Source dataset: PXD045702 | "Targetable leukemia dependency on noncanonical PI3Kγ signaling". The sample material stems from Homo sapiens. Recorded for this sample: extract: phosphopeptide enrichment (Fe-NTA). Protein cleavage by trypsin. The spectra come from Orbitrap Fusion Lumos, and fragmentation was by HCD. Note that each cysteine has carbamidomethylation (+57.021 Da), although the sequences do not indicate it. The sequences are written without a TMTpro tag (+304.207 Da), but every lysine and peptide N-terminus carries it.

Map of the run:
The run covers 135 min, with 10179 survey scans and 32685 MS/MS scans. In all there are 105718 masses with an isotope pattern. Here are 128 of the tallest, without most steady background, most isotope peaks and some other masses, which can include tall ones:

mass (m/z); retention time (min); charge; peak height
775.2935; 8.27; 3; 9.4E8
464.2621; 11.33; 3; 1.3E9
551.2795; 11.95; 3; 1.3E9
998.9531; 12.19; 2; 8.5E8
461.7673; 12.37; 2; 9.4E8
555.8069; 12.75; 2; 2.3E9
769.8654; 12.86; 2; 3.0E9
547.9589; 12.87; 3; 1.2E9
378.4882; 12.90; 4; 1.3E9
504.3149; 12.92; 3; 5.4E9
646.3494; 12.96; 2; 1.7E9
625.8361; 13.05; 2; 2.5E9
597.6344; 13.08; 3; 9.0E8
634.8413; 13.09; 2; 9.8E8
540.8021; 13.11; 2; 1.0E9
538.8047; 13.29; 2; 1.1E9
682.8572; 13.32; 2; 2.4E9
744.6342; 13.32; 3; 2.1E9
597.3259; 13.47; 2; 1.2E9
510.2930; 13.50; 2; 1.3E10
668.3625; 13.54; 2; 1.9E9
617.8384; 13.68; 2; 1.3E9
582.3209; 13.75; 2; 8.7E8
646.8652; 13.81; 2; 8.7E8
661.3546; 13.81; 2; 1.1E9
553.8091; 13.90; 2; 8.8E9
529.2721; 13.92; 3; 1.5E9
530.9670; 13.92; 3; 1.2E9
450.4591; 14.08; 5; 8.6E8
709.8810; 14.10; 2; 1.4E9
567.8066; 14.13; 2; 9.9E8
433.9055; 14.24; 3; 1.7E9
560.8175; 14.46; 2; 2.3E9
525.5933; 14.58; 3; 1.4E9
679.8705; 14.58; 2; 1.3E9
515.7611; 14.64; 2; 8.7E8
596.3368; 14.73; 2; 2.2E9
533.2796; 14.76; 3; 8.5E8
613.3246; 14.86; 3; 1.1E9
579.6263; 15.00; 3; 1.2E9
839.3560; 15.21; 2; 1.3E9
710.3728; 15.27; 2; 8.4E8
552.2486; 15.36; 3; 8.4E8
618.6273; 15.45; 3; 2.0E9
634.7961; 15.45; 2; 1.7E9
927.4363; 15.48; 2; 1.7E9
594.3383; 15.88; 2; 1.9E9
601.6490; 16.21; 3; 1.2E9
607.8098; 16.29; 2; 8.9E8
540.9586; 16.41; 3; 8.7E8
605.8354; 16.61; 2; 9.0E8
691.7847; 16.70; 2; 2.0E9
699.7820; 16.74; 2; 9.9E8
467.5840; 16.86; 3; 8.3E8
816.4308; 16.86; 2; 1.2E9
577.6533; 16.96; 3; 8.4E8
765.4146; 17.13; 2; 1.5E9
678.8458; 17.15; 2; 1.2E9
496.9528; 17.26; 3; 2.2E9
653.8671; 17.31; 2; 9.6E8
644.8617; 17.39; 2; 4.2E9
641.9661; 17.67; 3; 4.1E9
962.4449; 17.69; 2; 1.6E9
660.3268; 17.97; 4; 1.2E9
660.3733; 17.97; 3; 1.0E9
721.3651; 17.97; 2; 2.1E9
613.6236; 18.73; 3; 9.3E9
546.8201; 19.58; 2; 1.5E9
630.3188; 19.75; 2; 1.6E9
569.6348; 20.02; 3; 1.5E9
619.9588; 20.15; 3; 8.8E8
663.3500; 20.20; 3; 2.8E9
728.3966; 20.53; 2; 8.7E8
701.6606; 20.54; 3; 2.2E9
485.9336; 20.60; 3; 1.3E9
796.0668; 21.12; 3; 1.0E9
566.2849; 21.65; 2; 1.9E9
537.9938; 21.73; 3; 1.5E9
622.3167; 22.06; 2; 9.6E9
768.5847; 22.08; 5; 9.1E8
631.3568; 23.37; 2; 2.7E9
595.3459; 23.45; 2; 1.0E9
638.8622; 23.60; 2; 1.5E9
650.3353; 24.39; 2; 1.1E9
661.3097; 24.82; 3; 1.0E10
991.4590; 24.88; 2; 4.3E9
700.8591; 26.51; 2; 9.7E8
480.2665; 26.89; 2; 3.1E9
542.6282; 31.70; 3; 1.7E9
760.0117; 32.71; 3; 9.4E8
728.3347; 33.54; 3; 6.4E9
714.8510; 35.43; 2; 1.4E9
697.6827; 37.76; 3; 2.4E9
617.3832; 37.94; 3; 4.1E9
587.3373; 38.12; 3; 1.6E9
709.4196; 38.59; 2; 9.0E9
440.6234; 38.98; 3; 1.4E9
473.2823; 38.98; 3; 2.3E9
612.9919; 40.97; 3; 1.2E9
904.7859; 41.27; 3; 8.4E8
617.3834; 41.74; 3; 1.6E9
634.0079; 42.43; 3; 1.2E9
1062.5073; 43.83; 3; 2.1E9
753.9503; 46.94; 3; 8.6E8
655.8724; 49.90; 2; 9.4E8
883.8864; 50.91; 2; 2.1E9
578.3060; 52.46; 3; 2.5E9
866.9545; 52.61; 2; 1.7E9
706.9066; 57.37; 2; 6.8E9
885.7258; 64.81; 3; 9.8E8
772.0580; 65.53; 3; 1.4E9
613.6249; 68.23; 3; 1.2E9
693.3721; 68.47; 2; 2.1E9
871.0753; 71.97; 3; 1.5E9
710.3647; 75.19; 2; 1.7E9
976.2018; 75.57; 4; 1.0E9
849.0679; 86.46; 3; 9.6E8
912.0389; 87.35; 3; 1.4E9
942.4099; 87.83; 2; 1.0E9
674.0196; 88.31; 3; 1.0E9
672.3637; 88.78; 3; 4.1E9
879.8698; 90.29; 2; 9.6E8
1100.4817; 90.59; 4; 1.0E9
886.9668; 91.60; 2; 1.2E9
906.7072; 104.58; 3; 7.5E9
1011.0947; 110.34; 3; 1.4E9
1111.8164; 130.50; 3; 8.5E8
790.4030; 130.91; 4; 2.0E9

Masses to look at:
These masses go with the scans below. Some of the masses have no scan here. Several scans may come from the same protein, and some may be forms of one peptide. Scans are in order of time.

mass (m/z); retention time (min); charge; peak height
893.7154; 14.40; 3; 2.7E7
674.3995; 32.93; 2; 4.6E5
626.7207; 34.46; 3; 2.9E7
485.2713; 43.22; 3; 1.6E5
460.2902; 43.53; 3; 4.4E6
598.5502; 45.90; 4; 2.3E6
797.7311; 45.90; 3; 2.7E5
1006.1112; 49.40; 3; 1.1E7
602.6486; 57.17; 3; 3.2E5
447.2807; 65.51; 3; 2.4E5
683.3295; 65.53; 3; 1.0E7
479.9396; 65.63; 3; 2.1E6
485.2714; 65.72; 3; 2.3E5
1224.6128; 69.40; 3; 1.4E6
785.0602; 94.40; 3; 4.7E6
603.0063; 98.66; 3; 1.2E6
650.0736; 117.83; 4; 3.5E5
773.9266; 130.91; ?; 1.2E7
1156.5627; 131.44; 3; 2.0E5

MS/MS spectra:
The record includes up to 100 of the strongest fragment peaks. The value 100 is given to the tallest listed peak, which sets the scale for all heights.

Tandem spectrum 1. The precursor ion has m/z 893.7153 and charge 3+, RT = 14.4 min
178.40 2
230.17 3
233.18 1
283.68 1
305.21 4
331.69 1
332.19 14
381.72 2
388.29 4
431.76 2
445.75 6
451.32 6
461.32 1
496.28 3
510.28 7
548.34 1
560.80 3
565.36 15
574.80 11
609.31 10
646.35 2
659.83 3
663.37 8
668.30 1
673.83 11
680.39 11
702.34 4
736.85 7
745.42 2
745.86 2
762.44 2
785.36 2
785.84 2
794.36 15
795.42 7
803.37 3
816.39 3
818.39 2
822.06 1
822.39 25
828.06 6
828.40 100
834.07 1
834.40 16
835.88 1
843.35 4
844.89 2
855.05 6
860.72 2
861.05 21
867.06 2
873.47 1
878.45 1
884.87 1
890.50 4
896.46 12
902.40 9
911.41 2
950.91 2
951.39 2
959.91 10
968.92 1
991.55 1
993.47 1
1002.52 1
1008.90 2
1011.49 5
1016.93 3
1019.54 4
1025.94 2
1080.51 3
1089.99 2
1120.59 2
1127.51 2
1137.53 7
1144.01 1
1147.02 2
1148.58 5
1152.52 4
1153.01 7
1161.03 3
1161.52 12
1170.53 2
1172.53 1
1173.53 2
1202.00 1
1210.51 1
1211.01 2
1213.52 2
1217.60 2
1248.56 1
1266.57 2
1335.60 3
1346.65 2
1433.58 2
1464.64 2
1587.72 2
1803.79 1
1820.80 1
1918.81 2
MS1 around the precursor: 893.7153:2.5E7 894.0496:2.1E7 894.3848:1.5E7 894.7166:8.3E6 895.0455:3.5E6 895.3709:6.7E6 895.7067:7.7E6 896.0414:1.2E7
Annotated peaks:
m/z 451.32: y1 +K
m/z 565.36: y2 +N
m/z 680.39: y3 +D
m/z 795.42: y4 +D
m/z 896.46: y5 +T
m/z 1011.49: y6 +D
m/z 461.32: b1 +R
m/z 663.37: b3 +SD
m/z 332.19: b3^2
m/z 762.44: b4 +V
m/z 381.72: b4^2
m/z 890.50: b5 +Q
m/z 445.75: b5^2
m/z 1019.54: b6 +E
m/z 510.28: b6^2
m/z 1148.58: b7 +E
m/z 574.80: b7^2
m/z 331.69: y3-H2O^2
m/z 878.45: y5-H2O
m/z 993.47: y6-H2O
m/z 1080.51: y7-H3PO4
m/z 1137.53: y8-H3PO4
m/z 1266.57: y9-H3PO4
m/z 1433.58: y10-H3PO4
m/z 646.35: b3-NH3
m/z 745.42: b4-NH3
m/z 873.47: b5-NH3
m/z 1002.52: b6-NH3
m/z 1217.60: b8-H3PO4
m/z 609.31: b8-H3PO4^2
m/z 1346.65: b9-H3PO4
m/z 673.83: b9-H3PO4^2
m/z 702.34: b10-H3PO4^2
m/z 785.84: b11-H3PO4^2
m/z 843.35: b12-H3PO4^2
m/z 951.39: b14-H3PO4^2
m/z 991.55: a6
m/z 1120.59: a7
m/z 861.05: p-H3PO4^3
m/z 305.21: intact tag
Assignment: RSDVQEES(ph)EGS(ph)DTDDNK, probability 99%
Source protein: Tyrosine-protein kinase BAZ1B (BAZ1B, Q9UIG0)

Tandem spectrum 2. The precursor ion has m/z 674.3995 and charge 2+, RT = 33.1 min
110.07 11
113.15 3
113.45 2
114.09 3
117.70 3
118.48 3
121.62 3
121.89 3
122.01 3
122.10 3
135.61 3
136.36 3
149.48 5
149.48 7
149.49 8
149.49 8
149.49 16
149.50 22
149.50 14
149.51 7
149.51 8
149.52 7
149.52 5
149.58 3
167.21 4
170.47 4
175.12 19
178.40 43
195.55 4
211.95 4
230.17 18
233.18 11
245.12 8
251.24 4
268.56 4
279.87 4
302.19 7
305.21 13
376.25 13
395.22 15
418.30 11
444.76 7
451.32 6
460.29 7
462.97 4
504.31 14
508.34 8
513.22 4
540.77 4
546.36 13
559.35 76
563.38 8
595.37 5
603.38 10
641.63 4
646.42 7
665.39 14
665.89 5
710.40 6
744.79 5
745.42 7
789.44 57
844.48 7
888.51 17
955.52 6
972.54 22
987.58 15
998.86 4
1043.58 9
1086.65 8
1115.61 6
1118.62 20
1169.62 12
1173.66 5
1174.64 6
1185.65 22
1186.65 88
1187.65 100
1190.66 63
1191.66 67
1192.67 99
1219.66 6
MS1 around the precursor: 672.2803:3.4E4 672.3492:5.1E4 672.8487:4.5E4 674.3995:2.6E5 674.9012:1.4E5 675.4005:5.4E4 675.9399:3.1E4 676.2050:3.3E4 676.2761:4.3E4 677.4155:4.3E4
Annotated peaks:
m/z 175.12: y1 +R
m/z 460.29: y4 +VVS
m/z 559.35: y5 +V
m/z 745.42: y7 +AD
m/z 844.48: y8 +V
m/z 972.54: y9 +Q
m/z 376.25: b1 +A
m/z 504.31: b2 +Q
m/z 603.38: b3 +V
m/z 789.44: b5 +AD
m/z 888.51: b6 +V
m/z 987.58: b7 +V
m/z 1086.65: b8 +V
m/z 245.12: y2-NH3
m/z 955.52: y9-NH3
m/z 665.39: p-H2O^2
m/z 665.89: p-NH3^2
m/z 305.21: intact tag
Assignment: AQVADVVVSR, probability 99%
Source protein: Fatty acid synthase (FASN, P49327)

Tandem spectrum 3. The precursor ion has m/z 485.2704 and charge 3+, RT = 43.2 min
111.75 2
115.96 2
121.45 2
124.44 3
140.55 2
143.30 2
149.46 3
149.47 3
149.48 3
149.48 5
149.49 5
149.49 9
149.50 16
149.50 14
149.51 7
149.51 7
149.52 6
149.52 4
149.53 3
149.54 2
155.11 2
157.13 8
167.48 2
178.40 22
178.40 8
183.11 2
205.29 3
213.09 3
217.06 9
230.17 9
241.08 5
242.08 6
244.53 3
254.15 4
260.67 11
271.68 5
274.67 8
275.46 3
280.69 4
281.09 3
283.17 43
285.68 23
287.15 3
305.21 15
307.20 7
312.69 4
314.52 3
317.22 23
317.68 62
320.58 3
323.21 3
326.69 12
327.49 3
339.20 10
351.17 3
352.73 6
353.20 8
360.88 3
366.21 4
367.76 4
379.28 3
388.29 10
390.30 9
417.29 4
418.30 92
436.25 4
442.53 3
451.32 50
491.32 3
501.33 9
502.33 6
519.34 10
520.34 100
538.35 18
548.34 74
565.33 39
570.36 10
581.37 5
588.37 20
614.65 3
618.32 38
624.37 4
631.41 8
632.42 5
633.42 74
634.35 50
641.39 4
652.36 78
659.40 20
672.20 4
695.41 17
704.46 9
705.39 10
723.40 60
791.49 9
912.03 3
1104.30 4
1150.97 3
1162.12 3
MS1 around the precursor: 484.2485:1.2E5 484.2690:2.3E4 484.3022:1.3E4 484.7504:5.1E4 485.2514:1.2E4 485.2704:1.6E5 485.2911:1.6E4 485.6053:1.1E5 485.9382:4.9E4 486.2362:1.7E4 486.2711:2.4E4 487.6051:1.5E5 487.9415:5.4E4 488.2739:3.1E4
Annotated peaks:
m/z 451.32: y1 +K
m/z 618.32: y2 +S(ph)
m/z 366.21: y3^2 +I
m/z 418.30: b1 +L
m/z 565.33: b2 +M(ox)
m/z 652.36: b3 +S
m/z 723.40: b4 +A
m/z 520.34: y2-H3PO4
m/z 260.67: y2-H3PO4^2
m/z 633.42: y3-H3PO4
m/z 317.22: y3-H3PO4^2
m/z 704.46: y4-H3PO4
m/z 352.73: y4-H3PO4^2
m/z 791.49: y5-H3PO4
m/z 501.33: b2-CH4SO
m/z 588.37: b3-CH4SO
m/z 634.35: b3-H2O
m/z 659.40: b4-CH4SO
m/z 705.39: b4-H2O
m/z 390.30: a1
m/z 624.37: a3
m/z 695.41: a4
m/z 281.09: IS(ph) internal
m/z 305.21: intact tag
Assignment: LM(ox)SAIS(ph)K, probability 99%
Source protein: Fatty acid synthase (FASN, P49327)

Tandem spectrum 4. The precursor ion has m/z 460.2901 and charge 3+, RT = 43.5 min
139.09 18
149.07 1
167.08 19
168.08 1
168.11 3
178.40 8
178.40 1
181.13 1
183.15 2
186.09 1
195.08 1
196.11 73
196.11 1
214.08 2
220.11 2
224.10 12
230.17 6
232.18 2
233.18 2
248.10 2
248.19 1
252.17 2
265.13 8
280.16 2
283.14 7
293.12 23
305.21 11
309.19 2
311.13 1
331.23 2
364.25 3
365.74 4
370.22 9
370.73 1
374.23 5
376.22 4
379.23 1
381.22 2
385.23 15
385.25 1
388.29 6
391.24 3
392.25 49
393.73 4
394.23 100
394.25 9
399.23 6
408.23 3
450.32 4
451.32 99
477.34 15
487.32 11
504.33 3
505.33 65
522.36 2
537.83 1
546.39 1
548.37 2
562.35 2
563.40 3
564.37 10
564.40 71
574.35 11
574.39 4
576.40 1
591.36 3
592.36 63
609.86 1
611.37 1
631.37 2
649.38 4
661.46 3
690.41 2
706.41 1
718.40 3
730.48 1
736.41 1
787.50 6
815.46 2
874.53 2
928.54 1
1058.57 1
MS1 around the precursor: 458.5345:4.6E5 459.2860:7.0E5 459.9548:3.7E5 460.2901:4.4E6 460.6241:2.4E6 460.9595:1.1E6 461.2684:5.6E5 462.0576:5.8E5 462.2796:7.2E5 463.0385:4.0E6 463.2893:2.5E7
Annotated peaks:
m/z 451.32: y1 +K
m/z 564.40: y2 +L
m/z 661.46: y3 +P
m/z 331.23: y3^2
m/z 730.48: y4 +S(-h2o)
m/z 365.74: y4^2
m/z 787.50: y5 +G
m/z 394.25: y5^2
m/z 874.53: y6 +S
m/z 392.25: b1 +S
m/z 505.33: b2 +L
m/z 592.36: b3 +S
m/z 649.38: b4 +G
m/z 718.40: b5 +S(-h2o)
m/z 815.46: b6 +P
m/z 928.54: b7 +L
m/z 546.39: y2-H2O
m/z 385.25: y5-H2O^2
m/z 487.32: b2-H2O
m/z 574.35: b3-H2O
m/z 631.37: b4-H2O
m/z 364.25: a1
m/z 477.34: a2
m/z 564.37: a3
m/z 690.41: a5
m/z 139.09: S(-h2o)P-CO internal
m/z 149.07: S(-h2o)P-H2O internal
m/z 167.08: S(-h2o)P internal
m/z 214.08: SGS(-h2o) internal
m/z 224.10: GS(-h2o)P internal
m/z 280.16: S(-h2o)PL internal
m/z 311.13: SGS(-h2o)P internal
m/z 305.21: intact tag
Assignment: SLSGS(-h2o)PLK, probability 90%
Source protein: Tyrosine-protein kinase BAZ1B (BAZ1B, Q9UIG0)

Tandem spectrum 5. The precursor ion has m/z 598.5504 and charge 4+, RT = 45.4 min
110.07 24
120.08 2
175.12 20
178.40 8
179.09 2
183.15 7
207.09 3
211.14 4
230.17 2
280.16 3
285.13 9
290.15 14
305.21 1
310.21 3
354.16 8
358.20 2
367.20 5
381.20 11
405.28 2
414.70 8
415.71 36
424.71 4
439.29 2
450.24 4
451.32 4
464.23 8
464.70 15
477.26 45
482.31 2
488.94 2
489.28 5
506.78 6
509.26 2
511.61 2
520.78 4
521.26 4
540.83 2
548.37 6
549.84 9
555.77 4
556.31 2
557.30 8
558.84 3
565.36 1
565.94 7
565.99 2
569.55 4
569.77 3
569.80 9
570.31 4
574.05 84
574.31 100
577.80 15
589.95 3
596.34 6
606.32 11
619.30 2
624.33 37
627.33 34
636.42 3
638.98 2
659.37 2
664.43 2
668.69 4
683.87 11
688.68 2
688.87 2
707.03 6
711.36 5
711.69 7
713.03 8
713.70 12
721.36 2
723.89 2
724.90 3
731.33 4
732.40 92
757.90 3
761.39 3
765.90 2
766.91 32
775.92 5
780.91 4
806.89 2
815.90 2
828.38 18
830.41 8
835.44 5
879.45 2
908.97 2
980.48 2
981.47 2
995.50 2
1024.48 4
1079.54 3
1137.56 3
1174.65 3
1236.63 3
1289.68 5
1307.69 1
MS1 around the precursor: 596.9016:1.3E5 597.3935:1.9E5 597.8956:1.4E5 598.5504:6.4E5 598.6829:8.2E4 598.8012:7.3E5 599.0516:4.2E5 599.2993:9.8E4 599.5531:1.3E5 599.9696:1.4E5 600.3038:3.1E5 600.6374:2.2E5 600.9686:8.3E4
Annotated peaks:
m/z 175.12: y1 +R
m/z 290.15: y2 +D
m/z 731.33: y6
m/z 828.38: y7 +P
m/z 414.70: y7^2
m/z 521.26: y9^2 +GR
m/z 577.80: y10^2 +L
m/z 627.33: y11^2 +V
m/z 683.87: y12^2 +I
m/z 732.40: y13^2 +P
m/z 815.90: y14^2 +S(ph)
m/z 589.95: y15^3 +H
m/z 638.98: y16^3 +F
m/z 477.26: b2 +GD
m/z 624.33: b3 +F
m/z 761.39: b4 +H
m/z 381.20: b4^2
m/z 464.70: b5^2 +S(ph)
m/z 569.77: b7^2 +PI
m/z 619.30: b8^2 +V
m/z 879.45: b13^2
m/z 1024.48: y9-NH3
m/z 1137.56: y10-NH3
m/z 1236.63: y11-NH3
m/z 723.89: y13-NH3^2
m/z 766.91: y14-H3PO4^2
m/z 806.89: y14-H2O^2
m/z 835.44: y15-H3PO4^2
m/z 908.97: y16-H3PO4^2
m/z 606.32: b3-H2O
m/z 830.41: b5-H3PO4
m/z 415.71: b5-H3PO4^2
m/z 464.23: b6-H3PO4^2
m/z 520.78: b7-H3PO4^2
m/z 570.31: b8-H3PO4^2
m/z 596.34: a3
m/z 574.05: p-H3PO4^4
m/z 183.15: PI-CO internal
m/z 211.14: PI internal
m/z 285.13: FH internal
m/z 310.21: PIV internal
m/z 636.42: PIVLGR internal
m/z 110.07: imm(H)
m/z 120.08: imm(F)
m/z 305.21: intact tag
m/z 574.31: p-H3PO4^4 M+1
Assignment: GDFHS(ph)PIVLGRPPNTEDR, probability 99%
Source protein: Myocyte-specific enhancer factor 2A (MEF2A, Q02078)

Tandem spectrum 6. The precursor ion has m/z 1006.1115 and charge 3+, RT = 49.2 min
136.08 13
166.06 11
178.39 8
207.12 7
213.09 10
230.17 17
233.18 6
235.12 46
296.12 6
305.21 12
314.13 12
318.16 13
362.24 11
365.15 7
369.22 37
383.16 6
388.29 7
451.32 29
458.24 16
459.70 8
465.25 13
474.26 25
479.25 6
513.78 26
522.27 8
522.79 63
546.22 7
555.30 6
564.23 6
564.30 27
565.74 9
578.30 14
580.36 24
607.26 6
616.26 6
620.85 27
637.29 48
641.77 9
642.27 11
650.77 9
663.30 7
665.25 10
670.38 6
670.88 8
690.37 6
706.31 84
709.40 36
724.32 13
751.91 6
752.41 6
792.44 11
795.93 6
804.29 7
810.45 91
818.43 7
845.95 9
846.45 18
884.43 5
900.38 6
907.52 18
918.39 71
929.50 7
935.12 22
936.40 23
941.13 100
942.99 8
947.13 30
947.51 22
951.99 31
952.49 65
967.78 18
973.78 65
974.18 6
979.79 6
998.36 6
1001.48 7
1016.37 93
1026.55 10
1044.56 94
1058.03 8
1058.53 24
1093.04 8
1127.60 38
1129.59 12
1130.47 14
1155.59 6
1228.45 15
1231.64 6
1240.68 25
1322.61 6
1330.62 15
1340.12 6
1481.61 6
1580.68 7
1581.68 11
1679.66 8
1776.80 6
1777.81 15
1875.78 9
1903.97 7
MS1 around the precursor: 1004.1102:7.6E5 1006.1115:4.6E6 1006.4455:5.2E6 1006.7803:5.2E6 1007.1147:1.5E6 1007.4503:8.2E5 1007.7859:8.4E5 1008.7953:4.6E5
Annotated peaks:
m/z 451.32: y1 +K
m/z 580.36: y2 +E
m/z 709.40: y3 +E
m/z 810.45: y4 +T
m/z 947.51: y5 +H
m/z 474.26: y5^2
m/z 1044.56: y6 +P
m/z 522.79: y6^2
m/z 362.24: b1 +G
m/z 522.27: b2 +C
m/z 637.29: b3 +D
m/z 804.29: b4 +S(ph)
m/z 1016.37: b6 +PD
m/z 1228.45: b8 +PD
m/z 792.44: y4-H2O
m/z 929.50: y5-H2O
m/z 465.25: y5-H2O^2
m/z 1026.55: y6-H2O
m/z 513.78: y6-H2O^2
m/z 1127.60: y7-H3PO4
m/z 564.30: y7-H3PO4^2
m/z 1240.68: y8-H3PO4
m/z 620.85: y8-H3PO4^2
m/z 670.38: y9-H3PO4^2
m/z 751.91: y10-H3PO4^2
m/z 845.95: y12-H3PO4^2
m/z 951.99: y14-H3PO4^2
m/z 1058.03: y16-H3PO4^2
m/z 706.31: b4-H3PO4
m/z 918.39: b6-H3PO4
m/z 998.36: b6-H2O
m/z 1130.47: b8-H3PO4
m/z 1481.61: b11-H3PO4
m/z 1580.68: b12-H3PO4
m/z 207.12: PH-CO internal
m/z 213.09: PD internal
m/z 235.12: PH internal
m/z 296.12: PDT-H2O internal
m/z 314.13: PDT internal
m/z 564.23: PDTSY internal
m/z 663.30: PDTSYV internal
m/z 136.08: imm(Y)
m/z 305.21: intact tag
m/z 670.88: y9-H3PO4^2 M+1
m/z 752.41: y10-H3PO4^2 M+1
m/z 952.49: y14-H3PO4^2 M+1
m/z 1581.68: b12-H3PO4 M+1
Assignment: GCDS(ph)PDPDTSYVLT(ph)PHTEEK, probability 99%
Source protein: Myocyte-specific enhancer factor 2A (MEF2A, Q02078)

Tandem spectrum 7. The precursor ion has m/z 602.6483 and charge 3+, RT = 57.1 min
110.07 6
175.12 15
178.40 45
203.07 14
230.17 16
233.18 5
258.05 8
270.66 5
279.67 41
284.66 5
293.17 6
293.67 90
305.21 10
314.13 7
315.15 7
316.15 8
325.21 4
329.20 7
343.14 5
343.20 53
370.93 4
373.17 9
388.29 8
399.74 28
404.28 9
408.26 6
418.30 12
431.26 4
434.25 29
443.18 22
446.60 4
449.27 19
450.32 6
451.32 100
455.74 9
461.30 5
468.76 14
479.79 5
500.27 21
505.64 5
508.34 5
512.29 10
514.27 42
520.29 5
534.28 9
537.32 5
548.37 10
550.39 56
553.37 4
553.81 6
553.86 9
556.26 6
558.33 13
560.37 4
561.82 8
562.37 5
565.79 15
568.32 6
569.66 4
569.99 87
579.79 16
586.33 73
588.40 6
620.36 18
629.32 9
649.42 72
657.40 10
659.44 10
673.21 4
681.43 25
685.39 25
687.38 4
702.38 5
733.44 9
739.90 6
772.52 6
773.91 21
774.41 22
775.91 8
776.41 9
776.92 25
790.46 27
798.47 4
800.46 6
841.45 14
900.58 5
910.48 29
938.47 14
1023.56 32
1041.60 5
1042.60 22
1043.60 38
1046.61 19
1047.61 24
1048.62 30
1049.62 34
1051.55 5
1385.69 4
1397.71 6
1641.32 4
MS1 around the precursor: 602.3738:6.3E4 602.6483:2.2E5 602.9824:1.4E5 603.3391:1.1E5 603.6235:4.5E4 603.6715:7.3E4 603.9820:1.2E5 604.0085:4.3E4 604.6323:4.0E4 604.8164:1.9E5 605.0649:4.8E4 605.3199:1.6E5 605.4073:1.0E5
Annotated peaks:
m/z 451.32: y1 +K
m/z 550.39: y2 +V
m/z 681.43: y3 +M
m/z 841.45: y4 +C
m/z 449.27: b2 +GS
m/z 586.33: b3 +H
m/z 293.67: b3^2
m/z 685.39: b4 +V
m/z 343.20: b4^2
m/z 798.47: b5 +L
m/z 399.74: b5^2
m/z 910.48: y5-H3PO4
m/z 455.74: y5-H3PO4^2
m/z 1023.56: y6-H3PO4
m/z 512.29: y6-H3PO4^2
m/z 561.82: y7-H3PO4^2
m/z 431.26: b2-H2O
m/z 568.32: b3-H2O
m/z 284.66: b3-H2O^2
m/z 434.25: b6-H3PO4^2
m/z 514.27: b7-H3PO4^2
m/z 579.79: b8-H3PO4^2
m/z 629.32: b9-H3PO4^2
m/z 558.33: a3
m/z 657.40: a4
m/z 569.99: p-H3PO4^3
m/z 110.07: imm(H)
m/z 305.21: intact tag
Assignment: GSHVLS(ph)CMVK, probability 99%
Source protein: Tyrosine-protein kinase BAZ1B (BAZ1B, Q9UIG0)

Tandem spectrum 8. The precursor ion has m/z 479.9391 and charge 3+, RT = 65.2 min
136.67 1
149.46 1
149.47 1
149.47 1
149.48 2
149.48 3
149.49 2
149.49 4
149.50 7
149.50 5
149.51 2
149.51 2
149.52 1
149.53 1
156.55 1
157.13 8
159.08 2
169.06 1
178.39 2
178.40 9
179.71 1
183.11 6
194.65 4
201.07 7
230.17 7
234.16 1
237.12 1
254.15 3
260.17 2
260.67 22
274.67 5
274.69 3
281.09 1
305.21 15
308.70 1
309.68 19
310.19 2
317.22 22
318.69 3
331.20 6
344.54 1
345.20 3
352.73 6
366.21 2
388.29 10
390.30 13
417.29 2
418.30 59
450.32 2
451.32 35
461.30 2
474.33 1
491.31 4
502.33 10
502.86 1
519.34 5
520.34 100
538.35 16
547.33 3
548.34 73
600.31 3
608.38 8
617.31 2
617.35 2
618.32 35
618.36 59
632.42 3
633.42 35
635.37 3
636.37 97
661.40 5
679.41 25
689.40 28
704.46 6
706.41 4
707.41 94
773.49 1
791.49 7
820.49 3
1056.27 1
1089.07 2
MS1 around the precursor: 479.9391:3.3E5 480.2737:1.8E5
Against scan 3, the neutral mass is about 15.99 Da lighter. Recurring here: scan 3's b1, y1, y2 and y3^2. Moved by the same mass: scan 3's b3 to 636.37, b4 to 707.41.
Annotated peaks:
m/z 451.32: y1 +K
m/z 618.32: y2 +S(ph)
m/z 366.21: y3^2 +I
m/z 418.30: b1 +L
m/z 636.37: b3 +MS
m/z 707.41: b4 +A
m/z 820.49: b5 +I
m/z 520.34: y2-H3PO4
m/z 600.31: y2-H2O
m/z 260.67: y2-H3PO4^2
m/z 633.42: y3-H3PO4
m/z 317.22: y3-H3PO4^2
m/z 704.46: y4-H3PO4
m/z 352.73: y4-H3PO4^2
m/z 791.49: y5-H3PO4
m/z 618.36: b3-H2O
m/z 689.40: b4-H2O
m/z 390.30: a1
m/z 608.38: a3
m/z 679.41: a4
m/z 159.08: SA internal
m/z 281.09: IS(ph) internal
m/z 305.21: intact tag
Assignment: LMSAIS(ph)K, probability 99%
Source protein: Fatty acid synthase (FASN, P49327)

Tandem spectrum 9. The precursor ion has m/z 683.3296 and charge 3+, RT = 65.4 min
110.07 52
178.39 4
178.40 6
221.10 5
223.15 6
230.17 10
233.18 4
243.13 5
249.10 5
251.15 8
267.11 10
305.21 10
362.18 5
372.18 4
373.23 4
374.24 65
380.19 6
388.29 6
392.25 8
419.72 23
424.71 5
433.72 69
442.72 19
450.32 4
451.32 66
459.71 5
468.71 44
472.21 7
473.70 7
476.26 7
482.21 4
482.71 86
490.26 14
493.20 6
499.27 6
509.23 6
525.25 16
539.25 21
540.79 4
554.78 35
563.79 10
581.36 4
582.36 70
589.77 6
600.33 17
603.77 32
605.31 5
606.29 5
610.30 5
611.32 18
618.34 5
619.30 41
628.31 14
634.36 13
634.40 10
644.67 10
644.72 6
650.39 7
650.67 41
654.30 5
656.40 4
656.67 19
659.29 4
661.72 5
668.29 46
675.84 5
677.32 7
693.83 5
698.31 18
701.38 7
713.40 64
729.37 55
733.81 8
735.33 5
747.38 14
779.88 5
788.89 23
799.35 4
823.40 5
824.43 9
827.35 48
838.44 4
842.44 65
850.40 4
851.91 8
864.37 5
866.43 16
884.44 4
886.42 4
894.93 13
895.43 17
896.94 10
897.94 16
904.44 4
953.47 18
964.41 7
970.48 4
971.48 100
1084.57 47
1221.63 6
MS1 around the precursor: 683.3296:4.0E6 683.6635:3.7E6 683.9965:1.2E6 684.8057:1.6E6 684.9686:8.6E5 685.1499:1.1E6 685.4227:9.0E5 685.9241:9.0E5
Annotated peaks:
m/z 451.32: y1 +K
m/z 582.36: y2 +M
m/z 713.40: y3 +M
m/z 842.44: y4 +E
m/z 971.48: y5 +E
m/z 1084.57: y6 +L
m/z 1221.63: y7 +H
m/z 611.32: y7^2
m/z 675.84: y8^2 +E
m/z 788.89: y10^2 +PE
m/z 472.21: b1 +S(ph)
m/z 698.31: b3 +PE
m/z 827.35: b4 +E
m/z 964.41: b5 +H
m/z 482.71: b5^2
m/z 539.25: b6^2 +L
m/z 603.77: b7^2 +E
m/z 668.29: b8^2 +E
m/z 733.81: b9^2 +M
m/z 824.43: y4-H2O
m/z 953.47: y5-H2O
m/z 779.88: y10-H2O^2
m/z 600.33: b3-H3PO4
m/z 729.37: b4-H3PO4
m/z 866.43: b5-H3PO4
m/z 433.72: b5-H3PO4^2
m/z 473.70: b5-H2O^2
m/z 490.26: b6-H3PO4^2
m/z 554.78: b7-H3PO4^2
m/z 619.30: b8-H3PO4^2
m/z 659.29: b8-H2O^2
m/z 799.35: a4
m/z 650.67: p-H3PO4^3
m/z 677.32: p-H2O^3
m/z 223.15: HL-CO internal
m/z 243.13: LE internal
m/z 249.10: EH-H2O internal
m/z 251.15: HL internal
m/z 267.11: EH internal
m/z 362.18: EHL-H2O internal
m/z 372.18: LEE internal
m/z 380.19: EHL internal
m/z 493.20: PEEH internal
m/z 509.23: EEHL internal
m/z 606.29: PEEHL internal
m/z 735.33: PEEHLE internal
m/z 110.07: imm(H)
m/z 305.21: intact tag
Assignment: S(ph)PEEHLEEMMK, probability 99%
Source protein: Tyrosine-protein kinase BAZ1B (BAZ1B, Q9UIG0)

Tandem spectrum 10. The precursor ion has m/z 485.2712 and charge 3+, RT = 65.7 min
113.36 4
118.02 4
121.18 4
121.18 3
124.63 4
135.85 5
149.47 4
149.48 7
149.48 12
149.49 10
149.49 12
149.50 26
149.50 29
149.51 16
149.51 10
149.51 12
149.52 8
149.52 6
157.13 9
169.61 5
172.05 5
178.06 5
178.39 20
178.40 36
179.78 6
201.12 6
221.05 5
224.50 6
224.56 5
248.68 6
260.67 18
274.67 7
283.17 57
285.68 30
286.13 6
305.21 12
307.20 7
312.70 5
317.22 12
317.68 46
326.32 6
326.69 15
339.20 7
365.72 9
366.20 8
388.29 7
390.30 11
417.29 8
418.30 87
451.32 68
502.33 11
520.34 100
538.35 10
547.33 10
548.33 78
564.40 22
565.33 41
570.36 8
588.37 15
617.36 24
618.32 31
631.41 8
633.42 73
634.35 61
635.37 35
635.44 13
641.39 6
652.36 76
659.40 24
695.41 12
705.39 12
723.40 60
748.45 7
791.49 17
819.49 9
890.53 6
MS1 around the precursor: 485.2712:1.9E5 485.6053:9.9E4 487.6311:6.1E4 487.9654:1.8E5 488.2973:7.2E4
Same precursor as scan 3, but 22 min later. Shared peaks include scan 3's b1, b2, b3, b4, y1, y2 and y3^2.
Annotated peaks:
m/z 451.32: y1 +K
m/z 618.32: y2 +S(ph)
m/z 366.20: y3^2 +I
m/z 418.30: b1 +L
m/z 565.33: b2 +M(ox)
m/z 652.36: b3 +S
m/z 723.40: b4 +A
m/z 520.34: y2-H3PO4
m/z 260.67: y2-H3PO4^2
m/z 633.42: y3-H3PO4
m/z 317.22: y3-H3PO4^2
m/z 791.49: y5-H3PO4
m/z 588.37: b3-CH4SO
m/z 634.35: b3-H2O
m/z 659.40: b4-CH4SO
m/z 705.39: b4-H2O
m/z 390.30: a1
m/z 695.41: a4
m/z 305.21: intact tag
Assignment: LM(ox)SAIS(ph)K, probability 99%
Source protein: Fatty acid synthase (FASN, P49327)

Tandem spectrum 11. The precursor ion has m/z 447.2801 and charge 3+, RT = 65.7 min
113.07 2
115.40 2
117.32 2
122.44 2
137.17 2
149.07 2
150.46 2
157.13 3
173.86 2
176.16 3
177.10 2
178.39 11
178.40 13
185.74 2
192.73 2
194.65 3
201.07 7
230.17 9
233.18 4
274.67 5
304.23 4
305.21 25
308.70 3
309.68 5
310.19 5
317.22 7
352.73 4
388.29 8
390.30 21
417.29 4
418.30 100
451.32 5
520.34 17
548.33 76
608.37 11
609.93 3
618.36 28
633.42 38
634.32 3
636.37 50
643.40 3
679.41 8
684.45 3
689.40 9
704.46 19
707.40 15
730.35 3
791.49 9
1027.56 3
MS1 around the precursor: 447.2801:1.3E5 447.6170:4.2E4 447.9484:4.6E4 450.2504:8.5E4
Compared with scan 8, the neutral mass is about 97.98 Da lighter. The peaks in common include scan 8's b1, b3, b4 and y1. Shifted by that mass, divided by the ion's charge: scan 8's y2 to 520.34, y3^2 to 317.22.
Annotated peaks:
m/z 451.32: y1 +K
m/z 520.34: y2 +S(-h2o)
m/z 633.42: y3 +I
m/z 317.22: y3^2
m/z 704.46: y4 +A
m/z 352.73: y4^2
m/z 791.49: y5 +S
m/z 418.30: b1 +L
m/z 636.37: b3 +MS
m/z 707.40: b4 +A
m/z 308.70: y3-NH3^2
m/z 618.36: b3-H2O
m/z 689.40: b4-H2O
m/z 390.30: a1
m/z 608.37: a3
m/z 679.41: a4
m/z 305.21: intact tag
Assignment: LMSAIS(-h2o)K, probability 90%
Source protein: Fatty acid synthase (FASN, P49327)

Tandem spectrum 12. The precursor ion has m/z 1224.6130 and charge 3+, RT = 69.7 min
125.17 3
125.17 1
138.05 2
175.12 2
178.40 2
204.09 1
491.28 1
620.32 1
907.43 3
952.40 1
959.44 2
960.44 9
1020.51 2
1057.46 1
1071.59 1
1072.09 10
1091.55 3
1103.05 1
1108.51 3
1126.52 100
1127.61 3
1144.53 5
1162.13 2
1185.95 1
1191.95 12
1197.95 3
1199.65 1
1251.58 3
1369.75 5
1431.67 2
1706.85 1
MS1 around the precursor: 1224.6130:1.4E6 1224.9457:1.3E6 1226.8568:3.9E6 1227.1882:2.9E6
Annotated peaks:
m/z 175.12: y1 +R
m/z 1199.65: y10
m/z 1369.75: y12 +GL
m/z 1072.09: y16^2
m/z 491.28: b2 +AD
m/z 620.32: b3 +E
m/z 907.43: b6 +ASE
m/z 1020.51: b7 +L
m/z 1091.55: b8 +A
m/z 1251.58: b9 +C
m/z 1162.13: y18-H3PO4^2
m/z 1431.67: b11-H3PO4
m/z 1103.05: b15-H3PO4^2
m/z 1191.95: p-H3PO4^3
Assignment: ADEASELACPT(ph)PKEDGLAQQQTQLNLR, probability 90%
Source protein: Fatty acid synthase (FASN, P49327)

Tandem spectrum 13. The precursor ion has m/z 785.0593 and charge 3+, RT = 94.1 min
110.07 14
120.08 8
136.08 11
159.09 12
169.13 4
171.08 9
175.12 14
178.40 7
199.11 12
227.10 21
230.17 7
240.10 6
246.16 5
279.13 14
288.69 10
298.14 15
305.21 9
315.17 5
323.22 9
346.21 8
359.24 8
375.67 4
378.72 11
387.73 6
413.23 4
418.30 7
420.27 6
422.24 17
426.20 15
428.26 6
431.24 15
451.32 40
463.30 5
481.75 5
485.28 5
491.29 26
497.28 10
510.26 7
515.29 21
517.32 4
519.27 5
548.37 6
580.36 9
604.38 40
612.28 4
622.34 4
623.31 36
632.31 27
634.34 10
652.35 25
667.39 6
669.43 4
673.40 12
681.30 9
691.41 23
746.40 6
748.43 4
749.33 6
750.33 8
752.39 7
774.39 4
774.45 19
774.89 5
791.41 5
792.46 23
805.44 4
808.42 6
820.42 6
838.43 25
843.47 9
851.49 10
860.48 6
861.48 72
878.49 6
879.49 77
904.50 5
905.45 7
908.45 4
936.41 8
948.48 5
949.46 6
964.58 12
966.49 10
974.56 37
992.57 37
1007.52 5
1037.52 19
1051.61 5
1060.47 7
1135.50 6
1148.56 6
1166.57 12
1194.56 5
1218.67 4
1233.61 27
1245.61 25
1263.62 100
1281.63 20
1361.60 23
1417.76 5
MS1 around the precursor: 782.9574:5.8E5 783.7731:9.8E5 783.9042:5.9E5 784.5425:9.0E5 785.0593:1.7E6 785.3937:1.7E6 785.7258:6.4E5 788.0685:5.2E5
Annotated peaks:
m/z 175.12: y1 +R
m/z 246.16: y2 +A
m/z 359.24: y3 +L
m/z 750.33: y6 +HSS(ph)
m/z 375.67: y6^2
m/z 936.41: y7 +W
m/z 1135.50: y9 +AQ
m/z 1361.60: y11 +PE
m/z 681.30: y11^2
m/z 491.29: b1 +W
m/z 604.38: b2 +L
m/z 691.41: b3 +S
m/z 792.46: b4 +T
m/z 879.49: b5 +S
m/z 992.57: b6 +I
m/z 1218.67: b8 +PE
m/z 1417.76: b10 +AQ
m/z 428.26: y4-H3PO4
m/z 515.29: y5-H3PO4
m/z 652.35: y6-H3PO4
m/z 838.43: y7-H3PO4
m/z 966.49: y8-H3PO4
m/z 1037.52: y9-H3PO4
m/z 519.27: y9-H3PO4^2
m/z 1166.57: y10-H3PO4
m/z 1263.62: y11-H3PO4
m/z 632.31: y11-H3PO4^2
m/z 673.40: b3-H2O
m/z 774.45: b4-H2O
m/z 861.48: b5-H2O
m/z 974.56: b6-H2O
m/z 463.30: a1
m/z 851.49: a5
m/z 964.58: a6
m/z 752.39: p-H3PO4^3
m/z 199.11: PE-CO internal
m/z 227.10: PE internal
m/z 298.14: PEA internal
m/z 426.20: PEAQ internal
m/z 612.28: PEAQW internal
m/z 749.33: PEAQWH internal
m/z 110.07: imm(H)
m/z 159.09: imm(W)
m/z 305.21: intact tag
Assignment: WLSTSIPEAQWHSS(ph)LAR, probability 90% / WLSTSIPEAQWHS(ph)SLAR, probability 10%
Source protein: Fatty acid synthase (FASN, P49327)

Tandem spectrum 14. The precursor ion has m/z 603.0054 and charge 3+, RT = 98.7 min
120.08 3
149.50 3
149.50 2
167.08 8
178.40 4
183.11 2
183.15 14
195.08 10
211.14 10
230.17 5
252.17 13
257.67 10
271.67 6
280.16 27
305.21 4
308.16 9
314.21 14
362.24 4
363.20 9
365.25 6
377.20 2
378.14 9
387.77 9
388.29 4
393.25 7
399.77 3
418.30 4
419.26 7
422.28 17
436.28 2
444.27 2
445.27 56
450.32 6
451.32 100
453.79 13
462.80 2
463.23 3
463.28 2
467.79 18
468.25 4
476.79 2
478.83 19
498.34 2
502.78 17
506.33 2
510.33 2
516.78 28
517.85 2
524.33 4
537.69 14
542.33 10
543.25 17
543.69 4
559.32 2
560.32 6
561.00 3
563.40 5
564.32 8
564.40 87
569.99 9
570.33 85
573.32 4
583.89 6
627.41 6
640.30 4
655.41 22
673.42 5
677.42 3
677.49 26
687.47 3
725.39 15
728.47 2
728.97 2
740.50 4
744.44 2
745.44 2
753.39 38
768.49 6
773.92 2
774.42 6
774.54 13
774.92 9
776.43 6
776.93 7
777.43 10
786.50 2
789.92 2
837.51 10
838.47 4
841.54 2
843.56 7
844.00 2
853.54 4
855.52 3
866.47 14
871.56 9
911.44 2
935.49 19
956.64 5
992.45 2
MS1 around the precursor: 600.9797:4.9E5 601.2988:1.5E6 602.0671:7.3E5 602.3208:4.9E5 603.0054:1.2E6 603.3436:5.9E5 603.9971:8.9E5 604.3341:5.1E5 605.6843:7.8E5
Annotated peaks:
m/z 451.32: y1 +K
m/z 564.40: y2 +I
m/z 677.49: y3 +L
m/z 774.54: y4 +P
m/z 387.77: y4^2
m/z 362.24: b1 +G
m/z 543.25: b2 +T(ph)
m/z 640.30: b3 +P
m/z 753.39: b4 +L
m/z 866.47: b5 +I
m/z 843.56: y5-H3PO4
m/z 422.28: y5-H3PO4^2
m/z 956.64: y6-H3PO4
m/z 478.83: y6-H3PO4^2
m/z 583.89: y8-H3PO4^2
m/z 445.27: b2-H3PO4
m/z 542.33: b3-H3PO4
m/z 655.41: b4-H3PO4
m/z 768.49: b5-H3PO4
m/z 935.49: b6-H3PO4
m/z 725.39: a4
m/z 838.47: a5
m/z 183.15: PL-CO internal
m/z 211.14: PL internal
m/z 378.14: IS(ph)P internal
m/z 305.21: intact tag
Assignment: GT(ph)PLIS(ph)PLIK, probability 99%
Source protein: Fatty acid synthase (FASN, P49327)

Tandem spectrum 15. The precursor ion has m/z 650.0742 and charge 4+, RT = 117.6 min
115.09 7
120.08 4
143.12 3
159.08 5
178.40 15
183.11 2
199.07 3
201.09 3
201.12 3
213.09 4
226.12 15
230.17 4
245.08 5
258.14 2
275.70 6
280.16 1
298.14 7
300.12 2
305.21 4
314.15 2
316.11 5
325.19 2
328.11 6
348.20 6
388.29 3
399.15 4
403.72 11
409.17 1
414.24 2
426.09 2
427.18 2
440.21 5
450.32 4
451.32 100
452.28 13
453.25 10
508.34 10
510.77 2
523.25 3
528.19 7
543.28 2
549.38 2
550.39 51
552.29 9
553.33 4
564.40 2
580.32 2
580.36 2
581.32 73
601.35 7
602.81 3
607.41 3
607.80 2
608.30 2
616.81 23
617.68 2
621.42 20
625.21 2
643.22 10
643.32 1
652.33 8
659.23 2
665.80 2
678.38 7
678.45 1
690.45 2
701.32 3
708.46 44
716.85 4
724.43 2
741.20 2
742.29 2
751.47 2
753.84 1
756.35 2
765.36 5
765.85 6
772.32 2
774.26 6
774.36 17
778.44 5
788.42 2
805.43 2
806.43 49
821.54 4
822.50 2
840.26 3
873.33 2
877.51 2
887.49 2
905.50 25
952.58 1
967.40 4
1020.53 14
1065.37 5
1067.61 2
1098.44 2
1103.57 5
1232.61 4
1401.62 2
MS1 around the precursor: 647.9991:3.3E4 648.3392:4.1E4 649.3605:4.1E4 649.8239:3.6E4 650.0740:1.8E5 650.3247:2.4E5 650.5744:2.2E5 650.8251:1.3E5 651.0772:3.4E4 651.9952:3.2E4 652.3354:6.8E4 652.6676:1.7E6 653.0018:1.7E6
Annotated peaks:
m/z 451.32: y1 +K
m/z 550.39: y2 +V
m/z 275.70: y2^2
m/z 621.42: y3 +A
m/z 708.46: y4 +S
m/z 821.54: y5 +I
m/z 952.58: y6 +M
m/z 1067.61: y7 +D
m/z 452.28: b1 +F
m/z 581.32: b2 +E
m/z 678.38: b3 +P
m/z 806.43: b4 +Q
m/z 905.50: b5 +V
m/z 1020.53: b6 +D
m/z 1401.62: b9 +T(ph)EA
m/z 690.45: y4-H2O
m/z 788.42: b4-H2O
m/z 887.49: b5-H2O
m/z 1103.57: b7-H3PO4
m/z 1232.61: b8-H3PO4
m/z 553.33: a2
m/z 778.44: a4
m/z 877.51: a5
m/z 159.08: SA internal
m/z 183.11: IS-H2O internal
m/z 201.09: EA internal
m/z 201.12: IS internal
m/z 226.12: PQ internal
m/z 245.08: ED internal
m/z 258.14: SAV internal
m/z 316.11: AED internal
m/z 325.19: PQV internal
m/z 426.09: DT(ph)E internal
m/z 440.21: PQVD internal
m/z 120.08: imm(F)
m/z 305.21: intact tag
Assignment: FEPQVDT(ph)EAEDMISAVK, probability 99%
Source protein: Tyrosine-protein kinase BAZ1B (BAZ1B, Q9UIG0)

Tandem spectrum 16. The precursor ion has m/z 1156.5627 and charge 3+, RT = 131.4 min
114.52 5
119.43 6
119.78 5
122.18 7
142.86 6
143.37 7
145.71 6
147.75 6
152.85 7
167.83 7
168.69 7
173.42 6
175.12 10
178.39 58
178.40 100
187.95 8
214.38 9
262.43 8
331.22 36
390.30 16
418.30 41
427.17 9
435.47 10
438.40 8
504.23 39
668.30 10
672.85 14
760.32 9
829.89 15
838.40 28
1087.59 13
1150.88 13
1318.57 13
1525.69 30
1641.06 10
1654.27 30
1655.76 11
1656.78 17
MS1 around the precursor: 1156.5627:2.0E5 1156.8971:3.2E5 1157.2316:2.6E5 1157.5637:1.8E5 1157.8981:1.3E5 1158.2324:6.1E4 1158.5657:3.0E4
Annotated peaks:
m/z 175.12: y1 +R
m/z 331.22: y2 +R
m/z 504.23: y8^2
m/z 668.30: y12^2
m/z 838.40: y15^2 +NLI
m/z 1525.69: y26^2
m/z 418.30: b1 +L
m/z 1087.59: b7
m/z 760.32: y6-NH3
m/z 1318.57: y12-NH3
m/z 829.89: y15-NH3^2
m/z 390.30: a1
m/z 1150.88: p-NH3^3
Assignment: LPESENLQEFWDNLIGGVDMVTDDDRR, probability 90%
Source protein: Fatty acid synthase (FASN, P49327)

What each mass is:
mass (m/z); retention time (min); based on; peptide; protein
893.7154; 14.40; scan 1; RSDVQEES(ph)EGS(ph)DTDDNK; BAZ1B
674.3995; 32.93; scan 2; AQVADVVVSR; FASN
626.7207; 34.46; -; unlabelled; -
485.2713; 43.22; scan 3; LM(ox)SAIS(ph)K; FASN
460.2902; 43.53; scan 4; SLSGS(-h2o)PLK; BAZ1B
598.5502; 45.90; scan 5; GDFHS(ph)PIVLGRPPNTEDR; MEF2A
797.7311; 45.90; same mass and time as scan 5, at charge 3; GDFHS(ph)PIVLGRPPNTEDR; MEF2A
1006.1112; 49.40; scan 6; GCDS(ph)PDPDTSYVLT(ph)PHTEEK; MEF2A
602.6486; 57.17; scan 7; GSHVLS(ph)CMVK; BAZ1B
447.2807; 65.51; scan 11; LMSAIS(-h2o)K; FASN
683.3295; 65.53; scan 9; S(ph)PEEHLEEMMK; BAZ1B
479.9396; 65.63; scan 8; LMSAIS(ph)K; FASN
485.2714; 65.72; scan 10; LM(ox)SAIS(ph)K; FASN
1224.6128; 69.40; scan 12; ADEASELACPT(ph)PKEDGLAQQQTQLNLR; FASN
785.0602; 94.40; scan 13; WLSTSIPEAQWHSS(ph)LAR (site uncertain); FASN
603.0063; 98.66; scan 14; GT(ph)PLIS(ph)PLIK; FASN
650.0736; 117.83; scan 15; FEPQVDT(ph)EAEDMISAVK; BAZ1B
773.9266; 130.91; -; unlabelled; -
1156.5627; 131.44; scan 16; LPESENLQEFWDNLIGGVDMVTDDDRR; FASN

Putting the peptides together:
- Scans 1, 4, 7, 9 and 15: 5 peptides of Tyrosine-protein kinase BAZ1B (BAZ1B, Q9UIG0). These scans cover residues 345-352, 361-371, 698-714, 827-843 and 1422-1431 of its 1483 residues.
- Scans 2, 3, 8, 10, 11, 12, 13, 14 and 16: 6 peptides of Fatty acid synthase (FASN, P49327). These scans cover residues 13-39, 712-728, 826-835, 1073-1082, 1872-1878 and 2194-2220 of its 2511 residues.
- Scans 5 and 6: 2 peptides of Myocyte-specific enhancer factor 2A (MEF2A, Q02078). These scans cover residues 95-114 and 475-492 of its 507 residues.